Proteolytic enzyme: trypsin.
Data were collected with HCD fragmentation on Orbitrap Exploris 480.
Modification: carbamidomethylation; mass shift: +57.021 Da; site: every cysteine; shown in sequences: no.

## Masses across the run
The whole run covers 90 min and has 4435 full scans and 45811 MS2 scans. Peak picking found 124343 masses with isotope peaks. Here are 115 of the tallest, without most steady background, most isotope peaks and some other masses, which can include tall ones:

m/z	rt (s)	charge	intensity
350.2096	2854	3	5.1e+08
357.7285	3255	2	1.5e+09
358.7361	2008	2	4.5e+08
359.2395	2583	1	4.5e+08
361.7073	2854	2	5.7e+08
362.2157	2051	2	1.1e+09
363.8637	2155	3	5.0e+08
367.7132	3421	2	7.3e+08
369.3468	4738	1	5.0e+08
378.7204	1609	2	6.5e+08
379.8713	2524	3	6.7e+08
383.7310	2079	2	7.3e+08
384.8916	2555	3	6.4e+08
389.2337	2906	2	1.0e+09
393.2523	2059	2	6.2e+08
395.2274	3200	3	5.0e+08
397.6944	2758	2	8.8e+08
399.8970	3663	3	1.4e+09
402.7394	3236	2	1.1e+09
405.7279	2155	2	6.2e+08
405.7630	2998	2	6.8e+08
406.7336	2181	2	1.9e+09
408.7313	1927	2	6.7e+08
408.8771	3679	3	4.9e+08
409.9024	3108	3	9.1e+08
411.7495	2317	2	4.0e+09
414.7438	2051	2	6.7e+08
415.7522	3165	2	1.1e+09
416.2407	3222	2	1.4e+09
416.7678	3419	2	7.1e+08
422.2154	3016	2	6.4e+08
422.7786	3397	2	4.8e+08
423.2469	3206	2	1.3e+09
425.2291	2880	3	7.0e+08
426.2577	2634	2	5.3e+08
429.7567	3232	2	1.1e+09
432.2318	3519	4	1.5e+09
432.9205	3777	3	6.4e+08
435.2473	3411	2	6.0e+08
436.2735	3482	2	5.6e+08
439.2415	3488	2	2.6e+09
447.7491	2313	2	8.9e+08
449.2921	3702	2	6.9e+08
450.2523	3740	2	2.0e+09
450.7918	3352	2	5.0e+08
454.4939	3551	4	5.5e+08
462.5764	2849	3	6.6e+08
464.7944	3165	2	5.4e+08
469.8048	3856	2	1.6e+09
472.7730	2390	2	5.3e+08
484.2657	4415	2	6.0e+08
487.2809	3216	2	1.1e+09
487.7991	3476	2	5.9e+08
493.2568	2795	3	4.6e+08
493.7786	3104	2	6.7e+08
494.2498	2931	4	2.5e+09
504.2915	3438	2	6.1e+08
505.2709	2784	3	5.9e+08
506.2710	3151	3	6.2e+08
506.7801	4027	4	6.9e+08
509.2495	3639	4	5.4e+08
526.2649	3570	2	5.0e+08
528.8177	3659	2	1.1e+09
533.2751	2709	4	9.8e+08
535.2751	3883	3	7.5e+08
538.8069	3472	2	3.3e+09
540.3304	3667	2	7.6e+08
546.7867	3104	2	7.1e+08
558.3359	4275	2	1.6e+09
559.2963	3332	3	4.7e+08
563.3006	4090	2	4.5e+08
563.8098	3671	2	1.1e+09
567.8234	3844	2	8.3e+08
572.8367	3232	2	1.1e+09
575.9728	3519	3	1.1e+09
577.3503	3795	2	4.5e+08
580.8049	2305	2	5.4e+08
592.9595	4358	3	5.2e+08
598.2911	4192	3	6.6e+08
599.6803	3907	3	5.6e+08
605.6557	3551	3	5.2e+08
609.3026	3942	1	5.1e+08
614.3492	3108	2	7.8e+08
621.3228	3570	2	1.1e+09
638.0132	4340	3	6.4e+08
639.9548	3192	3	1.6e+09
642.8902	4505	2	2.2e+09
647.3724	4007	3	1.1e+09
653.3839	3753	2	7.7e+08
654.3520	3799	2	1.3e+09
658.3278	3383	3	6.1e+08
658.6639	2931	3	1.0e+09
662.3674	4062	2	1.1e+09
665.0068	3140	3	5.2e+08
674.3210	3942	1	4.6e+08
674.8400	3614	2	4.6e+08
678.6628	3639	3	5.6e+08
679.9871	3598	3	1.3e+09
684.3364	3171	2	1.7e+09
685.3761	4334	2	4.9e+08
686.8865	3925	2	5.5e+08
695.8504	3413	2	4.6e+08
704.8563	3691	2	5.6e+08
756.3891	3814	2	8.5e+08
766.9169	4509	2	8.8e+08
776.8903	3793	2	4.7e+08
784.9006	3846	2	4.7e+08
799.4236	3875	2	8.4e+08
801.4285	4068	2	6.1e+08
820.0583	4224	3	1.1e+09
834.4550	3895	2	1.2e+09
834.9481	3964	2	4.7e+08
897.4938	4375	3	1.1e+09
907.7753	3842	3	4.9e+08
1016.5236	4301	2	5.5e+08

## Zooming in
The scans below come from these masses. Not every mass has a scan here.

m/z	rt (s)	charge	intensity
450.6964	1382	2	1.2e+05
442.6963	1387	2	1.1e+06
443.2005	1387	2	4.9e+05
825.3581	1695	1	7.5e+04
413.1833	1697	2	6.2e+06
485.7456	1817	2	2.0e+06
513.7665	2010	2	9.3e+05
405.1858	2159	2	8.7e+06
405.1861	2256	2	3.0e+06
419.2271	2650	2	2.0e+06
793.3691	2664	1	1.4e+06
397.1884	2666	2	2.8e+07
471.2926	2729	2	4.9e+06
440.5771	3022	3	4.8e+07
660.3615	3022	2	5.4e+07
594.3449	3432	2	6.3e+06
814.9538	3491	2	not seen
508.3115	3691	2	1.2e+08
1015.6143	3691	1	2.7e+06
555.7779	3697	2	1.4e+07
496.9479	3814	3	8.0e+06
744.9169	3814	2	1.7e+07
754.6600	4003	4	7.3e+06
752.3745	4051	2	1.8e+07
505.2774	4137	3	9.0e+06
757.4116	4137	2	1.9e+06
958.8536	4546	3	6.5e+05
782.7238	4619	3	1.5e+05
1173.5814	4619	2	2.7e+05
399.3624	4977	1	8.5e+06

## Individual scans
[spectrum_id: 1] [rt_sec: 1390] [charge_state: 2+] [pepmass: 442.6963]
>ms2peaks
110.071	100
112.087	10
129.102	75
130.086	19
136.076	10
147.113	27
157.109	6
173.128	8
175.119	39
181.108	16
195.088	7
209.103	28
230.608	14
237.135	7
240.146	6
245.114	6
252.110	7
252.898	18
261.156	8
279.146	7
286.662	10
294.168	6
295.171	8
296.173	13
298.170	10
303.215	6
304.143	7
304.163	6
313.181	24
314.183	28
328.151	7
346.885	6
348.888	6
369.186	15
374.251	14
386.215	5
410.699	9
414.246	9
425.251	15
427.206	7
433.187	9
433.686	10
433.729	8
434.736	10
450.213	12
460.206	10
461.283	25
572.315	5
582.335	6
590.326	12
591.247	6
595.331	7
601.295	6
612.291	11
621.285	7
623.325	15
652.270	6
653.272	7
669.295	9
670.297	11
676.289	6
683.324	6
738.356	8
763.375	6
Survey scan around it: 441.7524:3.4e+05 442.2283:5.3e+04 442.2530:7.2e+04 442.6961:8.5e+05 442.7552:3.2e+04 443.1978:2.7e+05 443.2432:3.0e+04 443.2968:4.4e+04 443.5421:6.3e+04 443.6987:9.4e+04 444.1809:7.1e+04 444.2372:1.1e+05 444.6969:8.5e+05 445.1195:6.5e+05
Identified fragments: y_1 +K 147.113, y_5 676.289, b_2 +HA 209.103, b_4 +HN 460.206, b_4(2+) 230.608, b_5 +M 591.247, y_1-H2O 129.102, y_1-NH3 130.086, y_5-CH4SO 612.291, b_3-H2O 328.151, a_2 181.108, precursor-CH4SO(2+) 410.699, imm H 110.071
Suggested sequence: HAHNMM[+15.9949]K
Confidence: 90%
Lower-ranked matches: HAHNM[+15.9949]MK, 5%
The site of the modification is ambiguous.

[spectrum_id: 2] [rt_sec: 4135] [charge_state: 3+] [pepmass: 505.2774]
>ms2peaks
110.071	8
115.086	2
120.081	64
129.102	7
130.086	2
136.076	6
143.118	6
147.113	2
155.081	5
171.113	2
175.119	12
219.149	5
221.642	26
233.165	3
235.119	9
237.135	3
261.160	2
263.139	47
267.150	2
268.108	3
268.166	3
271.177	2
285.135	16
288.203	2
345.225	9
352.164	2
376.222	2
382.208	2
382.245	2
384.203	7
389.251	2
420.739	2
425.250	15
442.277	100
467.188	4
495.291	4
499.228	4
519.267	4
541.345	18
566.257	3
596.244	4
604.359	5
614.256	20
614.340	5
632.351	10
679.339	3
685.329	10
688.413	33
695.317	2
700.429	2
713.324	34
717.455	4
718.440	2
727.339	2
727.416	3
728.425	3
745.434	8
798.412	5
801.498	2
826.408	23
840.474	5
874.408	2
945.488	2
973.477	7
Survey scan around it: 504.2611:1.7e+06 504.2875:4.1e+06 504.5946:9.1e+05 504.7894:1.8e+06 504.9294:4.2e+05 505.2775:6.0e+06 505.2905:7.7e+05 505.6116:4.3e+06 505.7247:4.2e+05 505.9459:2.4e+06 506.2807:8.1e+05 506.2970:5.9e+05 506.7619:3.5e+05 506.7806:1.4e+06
Identified fragments: y_1 +R 175.119, y_2 +I 288.203, y_3 +G 345.225, y_4 +P 442.277, y_4(2+) 221.642, y_5 +V 541.345, y_5(2+) 271.177, y_6 +F 688.413, y_7 +L 801.498, b_2 +FH 285.135, b_3 +V 384.203, b_4 +D 499.228, b_5 +D 614.256, b_6 +V 713.324, b_7 +L 826.408, b_8 +F 973.477, y_4-NH3 425.250, b_5-H2O 596.244, b_6-H2O 695.317, a_6 685.329, a_7 798.412, a_8 945.488, internal GI-CO 143.118, internal PG 155.081, internal GI 171.113, internal LF-CO 233.165, internal HV 237.135, internal LF 261.160, internal PGI 268.166, internal HVD 352.164, internal HVDD 467.188, imm H 110.071, imm F 120.081
Suggested sequence: FHVDDVLFVPGIR
Confidence: 99%
Lower-ranked matches: nothing close

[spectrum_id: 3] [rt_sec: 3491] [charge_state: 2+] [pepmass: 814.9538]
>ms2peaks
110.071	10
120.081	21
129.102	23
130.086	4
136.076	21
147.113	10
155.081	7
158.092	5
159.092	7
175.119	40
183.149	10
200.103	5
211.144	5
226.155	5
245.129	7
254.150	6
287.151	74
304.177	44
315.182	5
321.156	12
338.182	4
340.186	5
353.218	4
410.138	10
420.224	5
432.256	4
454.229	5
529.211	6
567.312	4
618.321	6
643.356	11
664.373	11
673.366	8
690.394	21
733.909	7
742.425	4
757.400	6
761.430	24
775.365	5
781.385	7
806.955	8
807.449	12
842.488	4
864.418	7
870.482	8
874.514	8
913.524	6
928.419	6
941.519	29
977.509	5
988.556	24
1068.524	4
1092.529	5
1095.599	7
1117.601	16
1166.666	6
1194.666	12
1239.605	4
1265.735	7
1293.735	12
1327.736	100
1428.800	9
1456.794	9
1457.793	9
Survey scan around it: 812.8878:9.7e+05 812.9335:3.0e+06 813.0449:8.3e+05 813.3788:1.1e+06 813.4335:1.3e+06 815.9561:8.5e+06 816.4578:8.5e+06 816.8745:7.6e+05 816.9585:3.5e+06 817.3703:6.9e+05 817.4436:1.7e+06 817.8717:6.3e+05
Identified fragments: no ion series assigned
Suggested sequence: unidentified

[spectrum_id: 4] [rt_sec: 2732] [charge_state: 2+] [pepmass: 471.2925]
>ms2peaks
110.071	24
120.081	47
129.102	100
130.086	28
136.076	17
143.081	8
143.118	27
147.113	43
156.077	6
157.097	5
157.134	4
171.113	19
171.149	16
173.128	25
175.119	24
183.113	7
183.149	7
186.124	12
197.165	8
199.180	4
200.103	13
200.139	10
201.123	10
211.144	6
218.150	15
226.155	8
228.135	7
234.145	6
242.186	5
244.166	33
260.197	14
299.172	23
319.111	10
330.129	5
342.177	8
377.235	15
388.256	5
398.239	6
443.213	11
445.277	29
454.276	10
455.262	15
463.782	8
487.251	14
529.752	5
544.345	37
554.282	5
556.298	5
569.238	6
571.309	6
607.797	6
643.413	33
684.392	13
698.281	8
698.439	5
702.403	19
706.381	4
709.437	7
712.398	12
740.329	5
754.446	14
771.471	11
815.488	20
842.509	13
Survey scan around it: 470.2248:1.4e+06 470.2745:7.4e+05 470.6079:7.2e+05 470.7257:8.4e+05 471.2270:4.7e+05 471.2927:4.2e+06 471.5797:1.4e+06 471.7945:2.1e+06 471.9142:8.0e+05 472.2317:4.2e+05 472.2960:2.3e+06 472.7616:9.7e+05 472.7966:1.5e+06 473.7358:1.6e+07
Identified fragments: y_1 +K 147.113, y_2 +A 218.150, y_4 +GI 388.256, y_5 +G 445.277, y_6 +V 544.345, y_7 +V 643.413, y_8 +Q 771.471, y_9 +A 842.509, b_2 +VA 171.113, b_3 +Q 299.172, b_4 +V 398.239, y_1-H2O 129.102, y_1-NH3 130.086, y_2-H2O 200.139, y_2-NH3 201.123, y_8-NH3 754.446, a_2 143.118, internal GGI 228.135
Suggested sequence: VAQVVGGIAK
Confidence: 99%
Lower-ranked matches: nothing close

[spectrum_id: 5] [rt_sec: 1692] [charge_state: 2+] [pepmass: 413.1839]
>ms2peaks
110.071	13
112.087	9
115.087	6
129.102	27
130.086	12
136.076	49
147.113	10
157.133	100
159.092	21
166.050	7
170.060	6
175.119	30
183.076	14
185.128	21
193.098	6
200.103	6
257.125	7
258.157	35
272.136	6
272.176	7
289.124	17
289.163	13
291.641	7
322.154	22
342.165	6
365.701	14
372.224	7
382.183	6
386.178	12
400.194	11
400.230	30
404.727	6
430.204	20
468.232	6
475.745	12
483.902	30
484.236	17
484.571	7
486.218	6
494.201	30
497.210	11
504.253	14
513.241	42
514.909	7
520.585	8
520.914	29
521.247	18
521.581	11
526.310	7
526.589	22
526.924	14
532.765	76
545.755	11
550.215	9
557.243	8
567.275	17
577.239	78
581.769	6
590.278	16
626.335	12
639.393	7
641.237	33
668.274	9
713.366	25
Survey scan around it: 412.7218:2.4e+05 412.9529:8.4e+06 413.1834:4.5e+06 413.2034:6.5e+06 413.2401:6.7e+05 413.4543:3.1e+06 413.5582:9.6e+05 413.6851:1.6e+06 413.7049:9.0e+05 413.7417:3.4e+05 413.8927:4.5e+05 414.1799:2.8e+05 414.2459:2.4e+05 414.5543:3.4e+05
Identified fragments: y_1 +R 175.119, y_2 +M[+15.9949] 322.154, y_4 +GD 494.201, y_5 +M[+15.9949] 641.237, b_2 +AI 185.128, y_2-CH4SO 258.157, y_4-CH4SO 430.204, y_5-CH4SO 577.239, a_2 157.133, imm R-NH3 112.087
Suggested sequence: AIM[+15.9949]GDM[+15.9949]R
Confidence: 95%
Lower-ranked matches: nothing close

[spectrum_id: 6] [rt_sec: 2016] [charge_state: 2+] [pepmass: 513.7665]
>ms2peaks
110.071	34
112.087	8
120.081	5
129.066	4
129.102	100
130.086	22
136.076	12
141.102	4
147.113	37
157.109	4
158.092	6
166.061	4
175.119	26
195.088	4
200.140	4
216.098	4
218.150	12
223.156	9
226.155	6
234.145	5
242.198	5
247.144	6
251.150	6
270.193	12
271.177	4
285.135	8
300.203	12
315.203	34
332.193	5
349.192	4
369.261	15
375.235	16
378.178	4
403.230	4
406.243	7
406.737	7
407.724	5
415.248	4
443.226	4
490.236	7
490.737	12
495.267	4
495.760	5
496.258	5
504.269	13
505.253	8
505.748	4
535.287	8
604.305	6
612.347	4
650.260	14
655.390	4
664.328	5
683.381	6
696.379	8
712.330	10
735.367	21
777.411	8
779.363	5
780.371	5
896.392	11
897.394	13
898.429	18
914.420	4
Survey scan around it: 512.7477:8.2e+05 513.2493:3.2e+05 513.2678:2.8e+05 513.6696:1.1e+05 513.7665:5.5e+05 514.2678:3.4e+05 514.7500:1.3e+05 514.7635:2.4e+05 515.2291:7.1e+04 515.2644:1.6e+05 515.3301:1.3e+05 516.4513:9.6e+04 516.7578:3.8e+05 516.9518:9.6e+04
Identified fragments: y_1 +K 147.113, y_2 +A 218.150, y_3 +P 315.203, y_5 +GY 535.287, y_6 +E 664.328, y_7 +A 735.367, y_8 +Y 898.429, b_6 712.330, y_1-H2O 129.102, y_1-NH3 130.086, y_2-H2O 200.140, precursor-NH3(2+) 505.253, imm Y 136.076
Suggested sequence: KYAEGYPAK
Confidence: 99%
Lower-ranked matches: nothing close

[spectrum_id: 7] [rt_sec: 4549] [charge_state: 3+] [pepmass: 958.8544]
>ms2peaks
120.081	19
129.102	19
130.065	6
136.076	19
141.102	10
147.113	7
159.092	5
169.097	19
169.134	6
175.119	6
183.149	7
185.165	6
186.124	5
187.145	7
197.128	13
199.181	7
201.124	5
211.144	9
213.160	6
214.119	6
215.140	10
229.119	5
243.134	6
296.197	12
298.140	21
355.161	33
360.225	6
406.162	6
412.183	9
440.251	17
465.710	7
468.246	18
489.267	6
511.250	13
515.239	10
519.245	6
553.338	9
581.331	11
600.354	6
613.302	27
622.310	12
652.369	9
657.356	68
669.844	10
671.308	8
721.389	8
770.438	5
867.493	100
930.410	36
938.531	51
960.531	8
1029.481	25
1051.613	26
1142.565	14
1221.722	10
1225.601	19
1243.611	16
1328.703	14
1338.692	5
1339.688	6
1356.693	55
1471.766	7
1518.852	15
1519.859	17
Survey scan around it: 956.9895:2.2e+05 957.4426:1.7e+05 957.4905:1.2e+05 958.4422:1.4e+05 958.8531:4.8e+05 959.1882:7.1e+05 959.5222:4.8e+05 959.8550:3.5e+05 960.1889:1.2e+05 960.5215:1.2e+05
Identified fragments: y_1 +K 147.113, y_3 +NV 360.225, y_4 +E 489.267, y_6 +PA 657.356, y_7 +L 770.438, y_8 +P 867.493, y_9 +A 938.531, y_10 +L 1051.613, y_12 +GL 1221.722, y_15 +PAE 1518.852, b_6 671.308, b_9 +AGM 930.410, b_9(2+) 465.710, b_10 +V 1029.481, b_10(2+) 515.239, b_11 +L 1142.565, b_12 +T 1243.611, b_12(2+) 622.310, b_13 +L 1356.693, y_1-H2O 129.102, b_12-H2O 1225.601, b_12-H2O(2+) 613.302, b_13-H2O 1338.692, b_13-H2O(2+) 669.844, a_13 1328.703, internal PA-CO 141.102, internal PA 169.097, internal LP-CO 183.149, internal VL-CO 185.165, internal NV-CO 186.124, internal LT-CO 187.145, internal LT-H2O 197.128, internal LD-CO 201.124, internal LP 211.144, internal VL 213.160, internal NV 214.119, internal LT 215.140, internal LD 229.119, internal PAE 298.140, internal PAEG 355.161, internal PAEN 412.183, internal PAEGL 468.246, internal PAENV 511.250, internal PAEGLL 581.331, b_13-H2O iso1 1339.688, y_15 iso1 1519.859
Suggested sequence: N[+0.9840]GNRLDAGMVLTLPAEGLLAPLPAENVK
Confidence: 90%
Lower-ranked matches: NGN[+0.9840]RLDAGMVLTLPAEGLLAPLPAENVK, 5%
The site of the modification is ambiguous.

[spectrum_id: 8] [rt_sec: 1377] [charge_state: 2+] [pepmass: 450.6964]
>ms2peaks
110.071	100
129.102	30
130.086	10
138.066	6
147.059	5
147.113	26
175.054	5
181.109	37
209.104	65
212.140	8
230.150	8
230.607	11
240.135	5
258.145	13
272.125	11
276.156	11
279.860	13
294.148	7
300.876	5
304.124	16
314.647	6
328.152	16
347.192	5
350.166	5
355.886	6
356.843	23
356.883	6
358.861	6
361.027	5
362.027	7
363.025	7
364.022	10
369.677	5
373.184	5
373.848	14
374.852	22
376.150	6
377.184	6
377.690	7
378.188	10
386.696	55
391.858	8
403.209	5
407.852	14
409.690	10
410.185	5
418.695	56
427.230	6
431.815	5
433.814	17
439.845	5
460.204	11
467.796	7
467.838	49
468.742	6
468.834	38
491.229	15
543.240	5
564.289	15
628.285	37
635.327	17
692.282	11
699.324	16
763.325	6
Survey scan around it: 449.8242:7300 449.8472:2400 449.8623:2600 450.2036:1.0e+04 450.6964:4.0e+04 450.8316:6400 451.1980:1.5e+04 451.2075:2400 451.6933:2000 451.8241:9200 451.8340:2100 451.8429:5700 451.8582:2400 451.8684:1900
Compared with scan 1, this peptide measures about 16.00 Da heavier. The peaks in common include that scan's b_2, b_4, b_4(2+) and y_1. Moved by the same mass: scan 1's y_5 to 692.282.
Identified fragments: y_1 +K 147.113, y_2 +M[+15.9949] 294.148, y_5 +HNM[+15.9949] 692.282, y_6 +A 763.325, b_2 +HA 209.104, b_4 +HN 460.204, b_4(2+) 230.607, b_5(2+) +M[+15.9949] 304.124, y_1-H2O 129.102, y_1-NH3 130.086, y_2-CH4SO 230.150, y_3-CH4SO 377.184, y_4-CH4SO 491.229, y_5-CH4SO 628.285, y_6-CH4SO 699.324, b_3-H2O 328.152, b_5-CH4SO 543.240, a_2 181.109, precursor-CH4SO(2+) 418.695, imm H 110.071
Suggested sequence: HAHNM[+15.9949]M[+15.9949]K
Confidence: 95%
Lower-ranked matches: nothing close

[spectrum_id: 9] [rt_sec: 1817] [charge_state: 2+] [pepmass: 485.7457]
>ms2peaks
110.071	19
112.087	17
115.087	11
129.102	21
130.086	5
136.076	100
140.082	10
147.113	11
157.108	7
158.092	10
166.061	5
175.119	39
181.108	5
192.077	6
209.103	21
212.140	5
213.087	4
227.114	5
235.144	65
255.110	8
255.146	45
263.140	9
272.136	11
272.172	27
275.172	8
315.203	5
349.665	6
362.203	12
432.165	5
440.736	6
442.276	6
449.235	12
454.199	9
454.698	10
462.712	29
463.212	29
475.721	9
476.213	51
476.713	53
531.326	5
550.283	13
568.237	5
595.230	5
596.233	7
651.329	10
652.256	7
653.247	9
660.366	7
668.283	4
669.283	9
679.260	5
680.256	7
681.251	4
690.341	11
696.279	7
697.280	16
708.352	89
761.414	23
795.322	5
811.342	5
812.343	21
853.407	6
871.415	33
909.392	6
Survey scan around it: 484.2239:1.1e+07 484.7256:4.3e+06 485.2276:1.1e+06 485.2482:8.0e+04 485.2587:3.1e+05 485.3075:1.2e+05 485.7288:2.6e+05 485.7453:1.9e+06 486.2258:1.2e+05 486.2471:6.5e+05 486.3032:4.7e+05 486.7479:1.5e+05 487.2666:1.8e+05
Identified fragments: y_1 +K 147.113, y_3 +GA 275.172, y_4 +S 362.203, y_5 +S 449.235, y_6 +T 550.283, y_7 +T 651.329, y_8 +G 708.352, y_9 +Y 871.415, b_2 +VY 263.140, y_1-H2O 129.102, y_1-NH3 130.086, y_8-H2O 690.341, y_9-H2O 853.407, a_2 235.144, imm Y 136.076
Suggested sequence: VYGTTSSGAK
Confidence: 99%
Lower-ranked matches: nothing close

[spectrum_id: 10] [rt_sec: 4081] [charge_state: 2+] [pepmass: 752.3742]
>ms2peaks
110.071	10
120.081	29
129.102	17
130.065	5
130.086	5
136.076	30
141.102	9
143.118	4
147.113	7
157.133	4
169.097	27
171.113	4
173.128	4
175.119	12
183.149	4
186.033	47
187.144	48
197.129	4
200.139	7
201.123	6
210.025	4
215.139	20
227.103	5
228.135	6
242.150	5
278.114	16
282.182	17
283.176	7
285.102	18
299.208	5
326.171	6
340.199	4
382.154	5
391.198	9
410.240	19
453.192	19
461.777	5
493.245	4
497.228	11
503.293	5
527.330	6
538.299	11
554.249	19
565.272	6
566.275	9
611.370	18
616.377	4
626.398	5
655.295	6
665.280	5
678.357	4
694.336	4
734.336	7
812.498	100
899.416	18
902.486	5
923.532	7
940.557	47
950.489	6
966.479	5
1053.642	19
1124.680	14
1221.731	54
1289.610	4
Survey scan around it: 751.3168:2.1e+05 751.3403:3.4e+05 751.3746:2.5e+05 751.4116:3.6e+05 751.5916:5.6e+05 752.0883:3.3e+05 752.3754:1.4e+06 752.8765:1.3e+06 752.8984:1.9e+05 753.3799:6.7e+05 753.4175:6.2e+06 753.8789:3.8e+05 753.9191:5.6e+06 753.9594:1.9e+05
Identified fragments: y_1 +R 175.119, y_5 527.330, y_6 +V 626.398, imm F 120.081
Suggested sequence: FDDPECLVAALPR picked at isotope +1
Confidence: 35%
Lower-ranked matches: nothing close

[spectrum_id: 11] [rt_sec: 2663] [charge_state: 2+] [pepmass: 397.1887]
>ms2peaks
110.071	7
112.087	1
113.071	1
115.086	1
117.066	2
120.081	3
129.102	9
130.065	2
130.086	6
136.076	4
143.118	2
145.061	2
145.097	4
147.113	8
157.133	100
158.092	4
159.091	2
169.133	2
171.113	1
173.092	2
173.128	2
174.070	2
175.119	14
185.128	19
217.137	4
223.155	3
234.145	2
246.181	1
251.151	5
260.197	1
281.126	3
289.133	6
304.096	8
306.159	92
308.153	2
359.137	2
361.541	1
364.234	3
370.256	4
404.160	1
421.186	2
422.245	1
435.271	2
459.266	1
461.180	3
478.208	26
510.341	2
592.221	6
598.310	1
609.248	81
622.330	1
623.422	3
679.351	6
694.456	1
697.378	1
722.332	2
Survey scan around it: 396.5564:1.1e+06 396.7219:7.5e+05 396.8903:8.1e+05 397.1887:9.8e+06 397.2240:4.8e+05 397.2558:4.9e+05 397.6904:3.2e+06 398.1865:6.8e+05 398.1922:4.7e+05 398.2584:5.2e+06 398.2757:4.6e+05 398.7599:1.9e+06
Compared with scan 5, this peptide measures about 31.99 Da lighter. The peaks in common include scan 5's b_2 and y_1. Shifted by that mass: scan 5's y_5 to 609.248.
Identified fragments: y_1 +R 175.119, y_2 +M 306.159, y_3 +D 421.186, y_4 +G 478.208, y_5 +M 609.248, y_6 +I 722.332, b_2 +AI 185.128, y_1-NH3 158.092, y_2-NH3 289.133, y_3-NH3 404.160, y_4-NH3 461.180, y_5-NH3 592.221, a_2 157.133, internal MGD 304.096, imm R-NH3 112.087
Suggested sequence: AIMGDMR
Confidence: 99%
Lower-ranked matches: nothing close

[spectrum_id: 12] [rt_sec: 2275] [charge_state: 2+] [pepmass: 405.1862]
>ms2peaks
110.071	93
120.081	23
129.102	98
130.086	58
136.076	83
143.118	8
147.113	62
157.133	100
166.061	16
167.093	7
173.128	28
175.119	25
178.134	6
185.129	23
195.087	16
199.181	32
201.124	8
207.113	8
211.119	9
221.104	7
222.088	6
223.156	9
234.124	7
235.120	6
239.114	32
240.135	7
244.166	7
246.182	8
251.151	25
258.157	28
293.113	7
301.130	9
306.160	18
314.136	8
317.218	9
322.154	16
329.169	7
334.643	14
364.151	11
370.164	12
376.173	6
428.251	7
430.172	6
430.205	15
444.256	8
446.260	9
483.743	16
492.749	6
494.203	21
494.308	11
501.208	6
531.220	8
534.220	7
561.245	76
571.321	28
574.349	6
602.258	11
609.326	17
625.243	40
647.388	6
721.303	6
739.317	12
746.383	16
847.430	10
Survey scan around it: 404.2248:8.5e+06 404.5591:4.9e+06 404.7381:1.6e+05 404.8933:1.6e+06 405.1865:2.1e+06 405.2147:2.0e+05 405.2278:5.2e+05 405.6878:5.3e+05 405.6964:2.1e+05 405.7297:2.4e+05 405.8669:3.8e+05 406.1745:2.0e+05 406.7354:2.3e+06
Compared with scan 5, this peptide measures about 16.00 Da lighter. Recurring here: scan 5's b_2, y_1, y_2 and y_4. Shifted by that mass: scan 5's y_5 to 625.243.
Identified fragments: y_1 +R 175.119, y_2 +M[+15.9949] 322.154, y_4 +GD 494.203, y_5 +M 625.243, b_2 +AI 185.129, y_2-CH4SO 258.157, y_4-CH4SO 430.205, y_5-CH4SO 561.245, y_6-NH3 721.303, a_2 157.133
Suggested sequence: AIMGDM[+15.9949]R
Confidence: 90%
Lower-ranked matches: nothing close

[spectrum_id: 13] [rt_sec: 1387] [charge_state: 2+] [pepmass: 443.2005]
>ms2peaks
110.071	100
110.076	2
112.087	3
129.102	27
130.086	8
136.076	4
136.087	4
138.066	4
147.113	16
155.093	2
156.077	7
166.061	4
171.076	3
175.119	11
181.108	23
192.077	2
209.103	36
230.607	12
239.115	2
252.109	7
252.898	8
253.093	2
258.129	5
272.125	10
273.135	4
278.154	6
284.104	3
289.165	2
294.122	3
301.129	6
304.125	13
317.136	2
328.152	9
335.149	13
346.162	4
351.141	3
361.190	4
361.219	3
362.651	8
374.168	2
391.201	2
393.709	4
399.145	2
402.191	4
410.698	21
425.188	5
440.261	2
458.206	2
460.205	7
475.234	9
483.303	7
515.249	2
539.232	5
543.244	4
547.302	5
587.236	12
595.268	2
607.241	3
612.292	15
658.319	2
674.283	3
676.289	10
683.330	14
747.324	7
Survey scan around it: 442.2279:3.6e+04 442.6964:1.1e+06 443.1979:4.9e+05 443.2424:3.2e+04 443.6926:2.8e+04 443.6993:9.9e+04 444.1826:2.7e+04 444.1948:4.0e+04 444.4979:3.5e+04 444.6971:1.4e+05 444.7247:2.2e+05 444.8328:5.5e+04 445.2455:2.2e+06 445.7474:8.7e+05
Identified fragments: y_1 +K 147.113, y_2 +M 278.154, y_3 +M[+15.9949] 425.188, y_4 +N 539.232, y_5 +H 676.289, y_6 +A 747.324, y_6(2+) 374.168, b_2 +HA 209.103, b_3 +H 346.162, b_4 +N 460.205, b_4(2+) 230.607, b_5 +M[+15.9949] 607.241, b_5(2+) 304.125, y_1-H2O 129.102, y_1-NH3 130.086, y_3-CH4SO 361.190, y_4-CH4SO 475.234, y_5-CH4SO 612.292, y_6-CH4SO 683.330, b_3-H2O 328.152, b_5-CH4SO 543.244, b_6-CH4SO 674.283, a_2 181.108, precursor-CH4SO(2+) 410.698, internal HN 252.109, internal HNM[+15.9949] 399.145, imm H 110.071
Suggested sequence: HAHNM[+15.9949]MK picked at isotope +1
Confidence: 99%
Lower-ranked matches: nothing close

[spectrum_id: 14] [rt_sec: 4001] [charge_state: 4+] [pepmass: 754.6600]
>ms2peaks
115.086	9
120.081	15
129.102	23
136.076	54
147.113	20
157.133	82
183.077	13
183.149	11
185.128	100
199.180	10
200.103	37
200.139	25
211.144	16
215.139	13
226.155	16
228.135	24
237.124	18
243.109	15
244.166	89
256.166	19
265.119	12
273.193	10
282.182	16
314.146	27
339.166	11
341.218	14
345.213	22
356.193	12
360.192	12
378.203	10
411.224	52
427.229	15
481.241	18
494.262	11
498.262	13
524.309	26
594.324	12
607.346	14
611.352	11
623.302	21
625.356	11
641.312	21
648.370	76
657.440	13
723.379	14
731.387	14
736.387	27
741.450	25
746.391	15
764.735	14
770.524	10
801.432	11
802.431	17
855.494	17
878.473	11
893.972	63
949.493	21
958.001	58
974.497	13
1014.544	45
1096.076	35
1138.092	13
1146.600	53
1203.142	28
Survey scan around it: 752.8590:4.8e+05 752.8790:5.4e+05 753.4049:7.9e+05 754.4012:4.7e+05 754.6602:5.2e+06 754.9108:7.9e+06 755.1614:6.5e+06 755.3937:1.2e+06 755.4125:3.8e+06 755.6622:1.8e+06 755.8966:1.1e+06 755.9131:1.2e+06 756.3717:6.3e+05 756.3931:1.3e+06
Identified fragments: y_1 +K 147.113, y_2 +P 244.166, y_3 +T 345.213, y_7 741.450, y_8 +N 855.494, y_13(2+) 723.379, y_14(2+) +R 801.432, y_16(2+) +GQ 893.972, y_17(2+) +Q 958.001, y_18(2+) +L 1014.544, y_19(2+) +Y 1096.076, y_20(2+) +T 1146.600, y_20(3+) 764.735, y_21(2+) +L 1203.142, y_21(3+) 802.431, b_2 +LA 185.128, b_3 +A 256.166, b_5 +QN 498.262, b_6 +L 611.352, b_20(2+) 1138.092, y_1-H2O 129.102, y_2-H2O 226.155, y_17-NH3(2+) 949.493, b_5-NH3 481.241, b_6-NH3 594.324, a_2 157.133, internal AQ 200.103, internal NL-CO 200.139, internal LT 215.139, internal NL 228.135, internal TY-CO 237.124, internal QN 243.109, internal TY 265.119, internal AQN 314.146, internal NLL 341.218, internal QNL 356.193, internal LTY-H2O 360.192, internal LTY 378.203, internal AQNL 427.229, imm Y 136.076
Suggested sequence: LAAQNLLTYLQGQRPPHCVNPSVLTPK
Confidence: 99%
Lower-ranked matches: nothing close

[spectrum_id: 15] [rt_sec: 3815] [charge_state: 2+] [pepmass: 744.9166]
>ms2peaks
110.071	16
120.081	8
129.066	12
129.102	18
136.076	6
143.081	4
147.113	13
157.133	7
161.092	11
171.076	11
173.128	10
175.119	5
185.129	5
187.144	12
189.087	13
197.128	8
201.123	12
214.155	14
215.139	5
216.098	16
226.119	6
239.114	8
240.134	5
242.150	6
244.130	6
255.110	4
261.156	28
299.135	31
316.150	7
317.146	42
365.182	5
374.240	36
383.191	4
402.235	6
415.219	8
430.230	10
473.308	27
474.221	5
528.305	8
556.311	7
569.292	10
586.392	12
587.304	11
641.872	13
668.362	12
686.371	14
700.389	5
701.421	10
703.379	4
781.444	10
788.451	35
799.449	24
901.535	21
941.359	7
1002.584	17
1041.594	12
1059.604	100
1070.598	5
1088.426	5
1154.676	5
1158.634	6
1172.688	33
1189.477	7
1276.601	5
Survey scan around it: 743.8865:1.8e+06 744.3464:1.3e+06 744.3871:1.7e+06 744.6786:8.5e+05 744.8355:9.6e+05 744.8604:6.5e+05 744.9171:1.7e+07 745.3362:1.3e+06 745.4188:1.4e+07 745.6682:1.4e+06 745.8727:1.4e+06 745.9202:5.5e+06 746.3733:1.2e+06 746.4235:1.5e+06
Identified fragments: y_1 +K 147.113, y_2 +N 261.156, y_3 +L 374.240, y_4 +V 473.308, y_5 +I 586.392, y_6 +D 701.421, y_7 +S 788.451, y_8 +L 901.535, y_9 +T 1002.584, y_10 +G 1059.604, y_11 +I 1172.688, b_2 +TS 189.087, b_3 +Q 317.146, b_4 +I 430.230, y_1-H2O 129.102, y_2-NH3 244.130, y_10-H2O 1041.594, y_11-H2O 1154.676, y_12-H2O(2+) 641.872, b_2-H2O 171.076, b_3-H2O 299.135, a_2 161.092, a_4 402.235, internal LS-CO 173.128, internal TL-CO 187.144, internal TL-H2O 197.128, internal LS 201.123, internal QI-CO 214.155, internal TL 215.139, internal SQ 216.098, internal QI 242.150, internal LSD 316.150, internal SDIV 415.219
Suggested sequence: TSQIGTLSDIVLNK
Confidence: 99%
Lower-ranked matches: nothing close

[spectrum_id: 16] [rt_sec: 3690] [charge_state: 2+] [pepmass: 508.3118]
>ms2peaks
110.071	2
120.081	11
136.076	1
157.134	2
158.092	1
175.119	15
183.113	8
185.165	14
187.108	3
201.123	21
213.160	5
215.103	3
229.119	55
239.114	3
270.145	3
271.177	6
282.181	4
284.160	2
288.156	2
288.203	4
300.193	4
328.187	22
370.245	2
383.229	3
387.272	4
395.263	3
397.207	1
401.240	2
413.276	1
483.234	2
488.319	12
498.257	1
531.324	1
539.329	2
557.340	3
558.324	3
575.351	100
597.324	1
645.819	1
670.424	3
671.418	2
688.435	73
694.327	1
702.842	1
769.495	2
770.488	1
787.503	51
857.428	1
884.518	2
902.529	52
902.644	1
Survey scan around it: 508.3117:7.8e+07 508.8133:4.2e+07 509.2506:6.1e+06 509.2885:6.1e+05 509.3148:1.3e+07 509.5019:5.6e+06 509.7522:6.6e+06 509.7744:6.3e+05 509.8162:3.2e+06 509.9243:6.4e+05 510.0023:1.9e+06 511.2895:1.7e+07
Identified fragments: y_1 +R 175.119, y_2 +I 288.203, y_3 +V 387.272, y_4 +T 488.319, y_5 +S 575.351, y_6 +I 688.435, y_7 +V 787.503, y_8 +D 902.529, b_2 +ID 229.119, b_3 +V 328.187, y_1-NH3 158.092, y_2-NH3 271.177, y_3-NH3 370.245, y_5-H2O 557.340, y_5-NH3 558.324, y_6-H2O 670.424, y_7-H2O 769.495, y_8-H2O 884.518, a_2 201.123, a_3 300.193, internal VI-CO 185.165, internal DV-CO 187.108, internal VI 213.160, internal DV 215.103, internal STV-H2O 270.145, internal STV 288.156, internal VIST 401.240
Suggested sequence: IDVISTVIR
Confidence: 99%
Lower-ranked matches: nothing close

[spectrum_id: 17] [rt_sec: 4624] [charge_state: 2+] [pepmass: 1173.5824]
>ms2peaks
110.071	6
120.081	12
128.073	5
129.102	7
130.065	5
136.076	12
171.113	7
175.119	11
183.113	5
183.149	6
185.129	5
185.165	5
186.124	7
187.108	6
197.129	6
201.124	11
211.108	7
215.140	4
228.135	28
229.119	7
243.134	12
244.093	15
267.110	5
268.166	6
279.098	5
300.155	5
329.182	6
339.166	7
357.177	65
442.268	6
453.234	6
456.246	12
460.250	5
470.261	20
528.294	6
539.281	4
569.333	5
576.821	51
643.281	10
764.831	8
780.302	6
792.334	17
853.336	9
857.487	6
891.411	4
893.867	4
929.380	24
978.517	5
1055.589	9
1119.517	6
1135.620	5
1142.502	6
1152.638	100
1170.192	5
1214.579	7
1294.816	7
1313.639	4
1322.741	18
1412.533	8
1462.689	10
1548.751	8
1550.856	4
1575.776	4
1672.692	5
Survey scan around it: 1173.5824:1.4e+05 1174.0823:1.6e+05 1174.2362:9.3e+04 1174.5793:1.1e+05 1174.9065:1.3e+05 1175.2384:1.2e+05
Identified fragments: y_6 792.334, y_7 +V 891.411, y_9 +DL 1119.517, y_12 +TLE 1462.689, y_13 +L 1575.776, b_2 +IN 228.135, b_3 +E 357.177, b_4 +L 470.261, b_5 +V 569.333, b_2-NH3 211.108, b_3-H2O 339.166, b_4-NH3 453.234, a_3 329.182, a_4 442.268, internal NELV 456.246, imm H 110.071, imm Y 136.076
Suggested sequence: INELVDSLTLEDLVHEYNVM
Confidence: 90%
Lower-ranked matches: nothing close

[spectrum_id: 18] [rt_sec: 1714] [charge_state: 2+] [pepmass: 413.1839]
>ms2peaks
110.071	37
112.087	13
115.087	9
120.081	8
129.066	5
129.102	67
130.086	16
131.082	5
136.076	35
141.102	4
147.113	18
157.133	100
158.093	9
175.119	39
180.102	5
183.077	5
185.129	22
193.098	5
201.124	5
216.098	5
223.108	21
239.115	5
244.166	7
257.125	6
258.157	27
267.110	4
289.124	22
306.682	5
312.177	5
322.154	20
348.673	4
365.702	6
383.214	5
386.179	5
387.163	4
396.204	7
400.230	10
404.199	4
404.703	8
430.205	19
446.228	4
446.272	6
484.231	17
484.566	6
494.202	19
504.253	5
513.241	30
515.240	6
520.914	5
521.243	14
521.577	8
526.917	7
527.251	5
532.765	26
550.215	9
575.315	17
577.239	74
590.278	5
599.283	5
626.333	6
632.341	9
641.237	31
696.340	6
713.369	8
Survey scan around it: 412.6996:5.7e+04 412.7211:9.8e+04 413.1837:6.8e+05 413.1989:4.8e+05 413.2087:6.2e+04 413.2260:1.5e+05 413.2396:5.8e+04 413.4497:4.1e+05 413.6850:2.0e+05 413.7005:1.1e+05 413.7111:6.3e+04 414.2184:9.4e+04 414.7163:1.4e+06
Same precursor as scan 5 and at about the same time. Shared peaks include scan 5's b_2, y_1, y_2, y_4 and y_5.
Identified fragments: y_1 +R 175.119, y_2 +M[+15.9949] 322.154, y_4 +GD 494.202, y_5 +M[+15.9949] 641.237, b_2 +AI 185.129, y_1-NH3 158.093, y_2-CH4SO 258.157, y_4-CH4SO 430.205, y_5-CH4SO 577.239, a_2 157.133, imm R-NH3 112.087
Suggested sequence: AIM[+15.9949]GDM[+15.9949]R
Confidence: 99%
Lower-ranked matches: nothing close

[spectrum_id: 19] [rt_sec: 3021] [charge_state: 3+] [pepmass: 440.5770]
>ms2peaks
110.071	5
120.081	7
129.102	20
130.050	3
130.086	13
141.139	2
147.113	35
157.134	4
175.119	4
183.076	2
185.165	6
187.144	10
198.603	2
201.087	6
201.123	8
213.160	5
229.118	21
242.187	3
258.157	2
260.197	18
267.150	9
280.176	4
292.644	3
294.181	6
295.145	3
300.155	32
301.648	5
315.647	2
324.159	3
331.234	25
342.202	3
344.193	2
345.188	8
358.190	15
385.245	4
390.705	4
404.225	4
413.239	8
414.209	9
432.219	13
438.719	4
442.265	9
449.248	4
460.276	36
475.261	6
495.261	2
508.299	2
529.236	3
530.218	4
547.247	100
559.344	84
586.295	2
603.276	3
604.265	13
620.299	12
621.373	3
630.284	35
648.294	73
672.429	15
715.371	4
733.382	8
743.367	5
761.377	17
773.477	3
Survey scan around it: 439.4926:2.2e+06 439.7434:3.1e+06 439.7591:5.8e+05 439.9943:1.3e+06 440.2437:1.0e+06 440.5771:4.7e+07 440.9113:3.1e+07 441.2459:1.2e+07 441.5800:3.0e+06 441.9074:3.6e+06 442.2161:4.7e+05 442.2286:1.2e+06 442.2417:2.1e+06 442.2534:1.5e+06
Identified fragments: y_1 +K 147.113, y_2 +L 260.197, y_3 +A 331.234, y_4 +E 460.276, y_5 +V 559.344, y_5(2+) 280.176, y_6 +I 672.429, y_7 +T 773.477, b_2 +RT 258.157, b_3 +S 345.188, b_4 +S 432.219, b_5 +D 547.247, b_6 +T 648.294, b_7 +I 761.377, y_1-H2O 129.102, y_1-NH3 130.086, y_2-H2O 242.187, y_4-H2O 442.265, b_4-H2O 414.209, b_5-H2O 529.236, b_5-NH3 530.218, b_6-H2O 630.284, b_6-H2O(2+) 315.647, b_7-H2O 743.367, a_4 404.225, a_6 620.299, a_7 733.382, internal EA-H2O 183.076, internal IV-CO 185.165, internal EA 201.087, internal VE-CO 201.123, internal IV 213.160, internal VE 229.118, internal VEA 300.155, internal IVE 342.202, internal IVEA 413.239
Suggested sequence: RTSSDTIVEALK
Confidence: 99%
Lower-ranked matches: nothing close

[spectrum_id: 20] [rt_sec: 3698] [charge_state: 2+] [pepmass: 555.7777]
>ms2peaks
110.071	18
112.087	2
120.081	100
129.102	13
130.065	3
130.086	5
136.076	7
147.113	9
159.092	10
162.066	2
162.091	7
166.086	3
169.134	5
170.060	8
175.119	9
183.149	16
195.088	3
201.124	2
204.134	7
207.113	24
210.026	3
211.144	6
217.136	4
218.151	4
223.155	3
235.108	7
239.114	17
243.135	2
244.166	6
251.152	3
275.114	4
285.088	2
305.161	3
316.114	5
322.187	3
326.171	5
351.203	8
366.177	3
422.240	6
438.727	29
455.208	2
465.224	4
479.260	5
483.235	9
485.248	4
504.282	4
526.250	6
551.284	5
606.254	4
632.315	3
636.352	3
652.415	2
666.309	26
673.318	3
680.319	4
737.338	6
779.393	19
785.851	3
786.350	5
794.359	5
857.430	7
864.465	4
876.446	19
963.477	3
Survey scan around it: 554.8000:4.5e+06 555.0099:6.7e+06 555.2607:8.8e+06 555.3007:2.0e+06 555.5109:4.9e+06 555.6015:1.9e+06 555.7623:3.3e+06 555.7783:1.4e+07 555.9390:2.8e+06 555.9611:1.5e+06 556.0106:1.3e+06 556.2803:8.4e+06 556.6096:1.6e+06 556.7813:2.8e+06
Identified fragments: y_1 +K 147.113, y_2 +G 204.134, y_3 +F 351.203, y_4 +A 422.240, y_5 +E 551.284, y_6 +D 666.309, y_7 +L 779.393, y_8 +P 876.446, y_8(2+) 438.727, y_9 +S 963.477, b_2 +FS 235.108, y_1-H2O 129.102, y_1-NH3 130.086, a_2 207.113, internal PL-CO 183.149, internal PL 211.144, internal DEA 316.114, internal PLD 326.171, internal PLDEA 526.250, internal PLDEAF 673.318, imm F 120.081
Suggested sequence: FSPLDEAFGK
Confidence: 99%
Lower-ranked matches: nothing close

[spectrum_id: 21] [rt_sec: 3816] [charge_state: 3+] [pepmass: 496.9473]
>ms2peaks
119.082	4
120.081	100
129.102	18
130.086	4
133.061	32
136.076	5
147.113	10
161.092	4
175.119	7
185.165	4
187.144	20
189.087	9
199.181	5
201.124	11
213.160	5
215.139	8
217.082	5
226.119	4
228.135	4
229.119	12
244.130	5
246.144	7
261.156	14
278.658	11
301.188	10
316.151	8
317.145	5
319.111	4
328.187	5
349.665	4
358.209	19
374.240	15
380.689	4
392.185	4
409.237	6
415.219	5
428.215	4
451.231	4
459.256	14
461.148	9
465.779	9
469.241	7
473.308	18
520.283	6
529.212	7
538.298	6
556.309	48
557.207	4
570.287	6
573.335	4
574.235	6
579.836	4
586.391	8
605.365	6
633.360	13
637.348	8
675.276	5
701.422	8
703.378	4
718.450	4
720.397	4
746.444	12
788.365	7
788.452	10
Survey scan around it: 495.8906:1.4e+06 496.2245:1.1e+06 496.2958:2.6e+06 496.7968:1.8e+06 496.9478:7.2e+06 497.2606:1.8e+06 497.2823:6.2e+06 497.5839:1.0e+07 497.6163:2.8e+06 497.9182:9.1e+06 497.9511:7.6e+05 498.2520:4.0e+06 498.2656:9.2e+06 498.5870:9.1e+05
The same neutral mass as scan 15, in a different charge state and at about the same time. Shared peaks include that scan's b_3, y_1, y_2, y_3, y_4, y_5, y_6 and y_7.
Identified fragments: y_1 +K 147.113, y_2 +N 261.156, y_3 +L 374.240, y_4 +V 473.308, y_5 +I 586.391, y_6 +D 701.422, y_7 +S 788.452, b_2 +TS 189.087, b_3 +Q 317.145, y_1-H2O 129.102, y_1-NH3 130.086, y_2-NH3 244.130, b_5-H2O 469.241, b_6-H2O 570.287, a_2 161.092
Suggested sequence: TSQIGTLSDIVLNK
Confidence: 99%
Lower-ranked matches: nothing close

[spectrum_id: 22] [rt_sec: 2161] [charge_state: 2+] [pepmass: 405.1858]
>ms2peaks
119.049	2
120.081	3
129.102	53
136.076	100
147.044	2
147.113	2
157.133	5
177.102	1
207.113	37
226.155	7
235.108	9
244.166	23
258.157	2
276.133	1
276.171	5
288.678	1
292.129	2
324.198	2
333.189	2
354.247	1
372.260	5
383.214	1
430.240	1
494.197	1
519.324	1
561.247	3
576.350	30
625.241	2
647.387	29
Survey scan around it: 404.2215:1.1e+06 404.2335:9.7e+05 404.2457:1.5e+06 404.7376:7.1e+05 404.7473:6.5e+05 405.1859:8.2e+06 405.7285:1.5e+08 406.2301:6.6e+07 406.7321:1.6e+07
Identified fragments: y_4 494.197, y_5 +M 625.241, y_2-CH4SO 258.157, y_5-CH4SO 561.247, a_2 157.133
Suggested sequence: AIMGDM[+15.9949]R
Confidence: 80%
Lower-ranked matches: AIM[+15.9949]GDMR, 10%
The site of the modification is ambiguous.
Likely also present: YAGFKPK (2+), giving y_1 147.113, b_2 235.108, y_2 244.166, b_3 292.129, y_3 372.260, y_5 576.350, y_6 647.387

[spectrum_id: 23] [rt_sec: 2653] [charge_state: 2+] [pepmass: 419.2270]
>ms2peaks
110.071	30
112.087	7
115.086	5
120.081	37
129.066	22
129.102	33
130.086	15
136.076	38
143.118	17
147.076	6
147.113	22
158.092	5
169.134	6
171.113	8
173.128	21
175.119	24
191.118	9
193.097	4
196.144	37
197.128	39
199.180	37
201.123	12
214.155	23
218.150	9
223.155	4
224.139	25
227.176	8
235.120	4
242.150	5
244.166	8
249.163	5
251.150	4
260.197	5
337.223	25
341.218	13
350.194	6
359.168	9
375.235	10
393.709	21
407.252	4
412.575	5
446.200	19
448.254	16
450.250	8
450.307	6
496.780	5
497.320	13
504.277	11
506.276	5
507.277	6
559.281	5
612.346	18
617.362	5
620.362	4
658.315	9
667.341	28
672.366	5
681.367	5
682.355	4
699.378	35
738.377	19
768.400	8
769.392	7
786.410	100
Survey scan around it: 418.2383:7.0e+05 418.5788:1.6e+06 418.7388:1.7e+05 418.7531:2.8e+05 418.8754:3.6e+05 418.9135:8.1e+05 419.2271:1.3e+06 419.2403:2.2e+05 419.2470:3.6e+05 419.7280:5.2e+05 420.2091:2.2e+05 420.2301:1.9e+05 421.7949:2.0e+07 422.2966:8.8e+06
Identified fragments: y_1 +R 175.119, y_3 +LS 375.235, y_4 +E 504.277, y_5 +Y 667.341, y_6 +A 738.377, b_2 +VA 171.113, y_1-NH3 158.092, a_2 143.118, imm R-NH3 112.087, imm Y 136.076
Suggested sequence: VAYELSR
Confidence: 98%
Lower-ranked matches: nothing close
Likely also present: QIIISSDRPPK (3+), giving y_1 147.113, b_2 242.150, y_2 244.166, y_3 341.218, y_4 497.320, y_5 612.346, y_6 699.378, y_7 786.410

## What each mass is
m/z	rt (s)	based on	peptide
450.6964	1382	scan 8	HAHNM[+15.9949]M[+15.9949]K
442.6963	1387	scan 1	HAHNMM[+15.9949]K (site uncertain)
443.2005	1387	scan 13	HAHNM[+15.9949]MK picked at isotope +1
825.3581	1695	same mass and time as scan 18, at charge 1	AIM[+15.9949]GDM[+15.9949]R
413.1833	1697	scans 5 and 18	AIM[+15.9949]GDM[+15.9949]R
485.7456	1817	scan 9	VYGTTSSGAK
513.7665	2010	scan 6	KYAEGYPAK
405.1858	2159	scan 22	AIMGDM[+15.9949]R (site uncertain)
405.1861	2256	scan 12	AIMGDM[+15.9949]R
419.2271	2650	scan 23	VAYELSR
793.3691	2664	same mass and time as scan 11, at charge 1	AIMGDMR
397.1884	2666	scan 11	AIMGDMR
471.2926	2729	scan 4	VAQVVGGIAK
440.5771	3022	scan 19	RTSSDTIVEALK
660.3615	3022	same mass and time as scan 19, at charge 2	RTSSDTIVEALK
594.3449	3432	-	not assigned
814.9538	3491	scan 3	not assigned
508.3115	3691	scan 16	IDVISTVIR
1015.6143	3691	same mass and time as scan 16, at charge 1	IDVISTVIR
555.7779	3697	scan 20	FSPLDEAFGK
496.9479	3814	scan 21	TSQIGTLSDIVLNK
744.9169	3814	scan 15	TSQIGTLSDIVLNK
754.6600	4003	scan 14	LAAQNLLTYLQGQRPPHCVNPSVLTPK
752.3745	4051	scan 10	FDDPECLVAALPR picked at isotope +1 (only a guess)
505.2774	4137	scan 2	FHVDDVLFVPGIR
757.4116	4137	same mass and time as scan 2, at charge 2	FHVDDVLFVPGIR
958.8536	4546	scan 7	N[+0.9840]GNRLDAGMVLTLPAEGLLAPLPAENVK (site uncertain)
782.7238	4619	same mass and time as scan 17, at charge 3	INELVDSLTLEDLVHEYNVM
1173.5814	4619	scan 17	INELVDSLTLEDLVHEYNVM
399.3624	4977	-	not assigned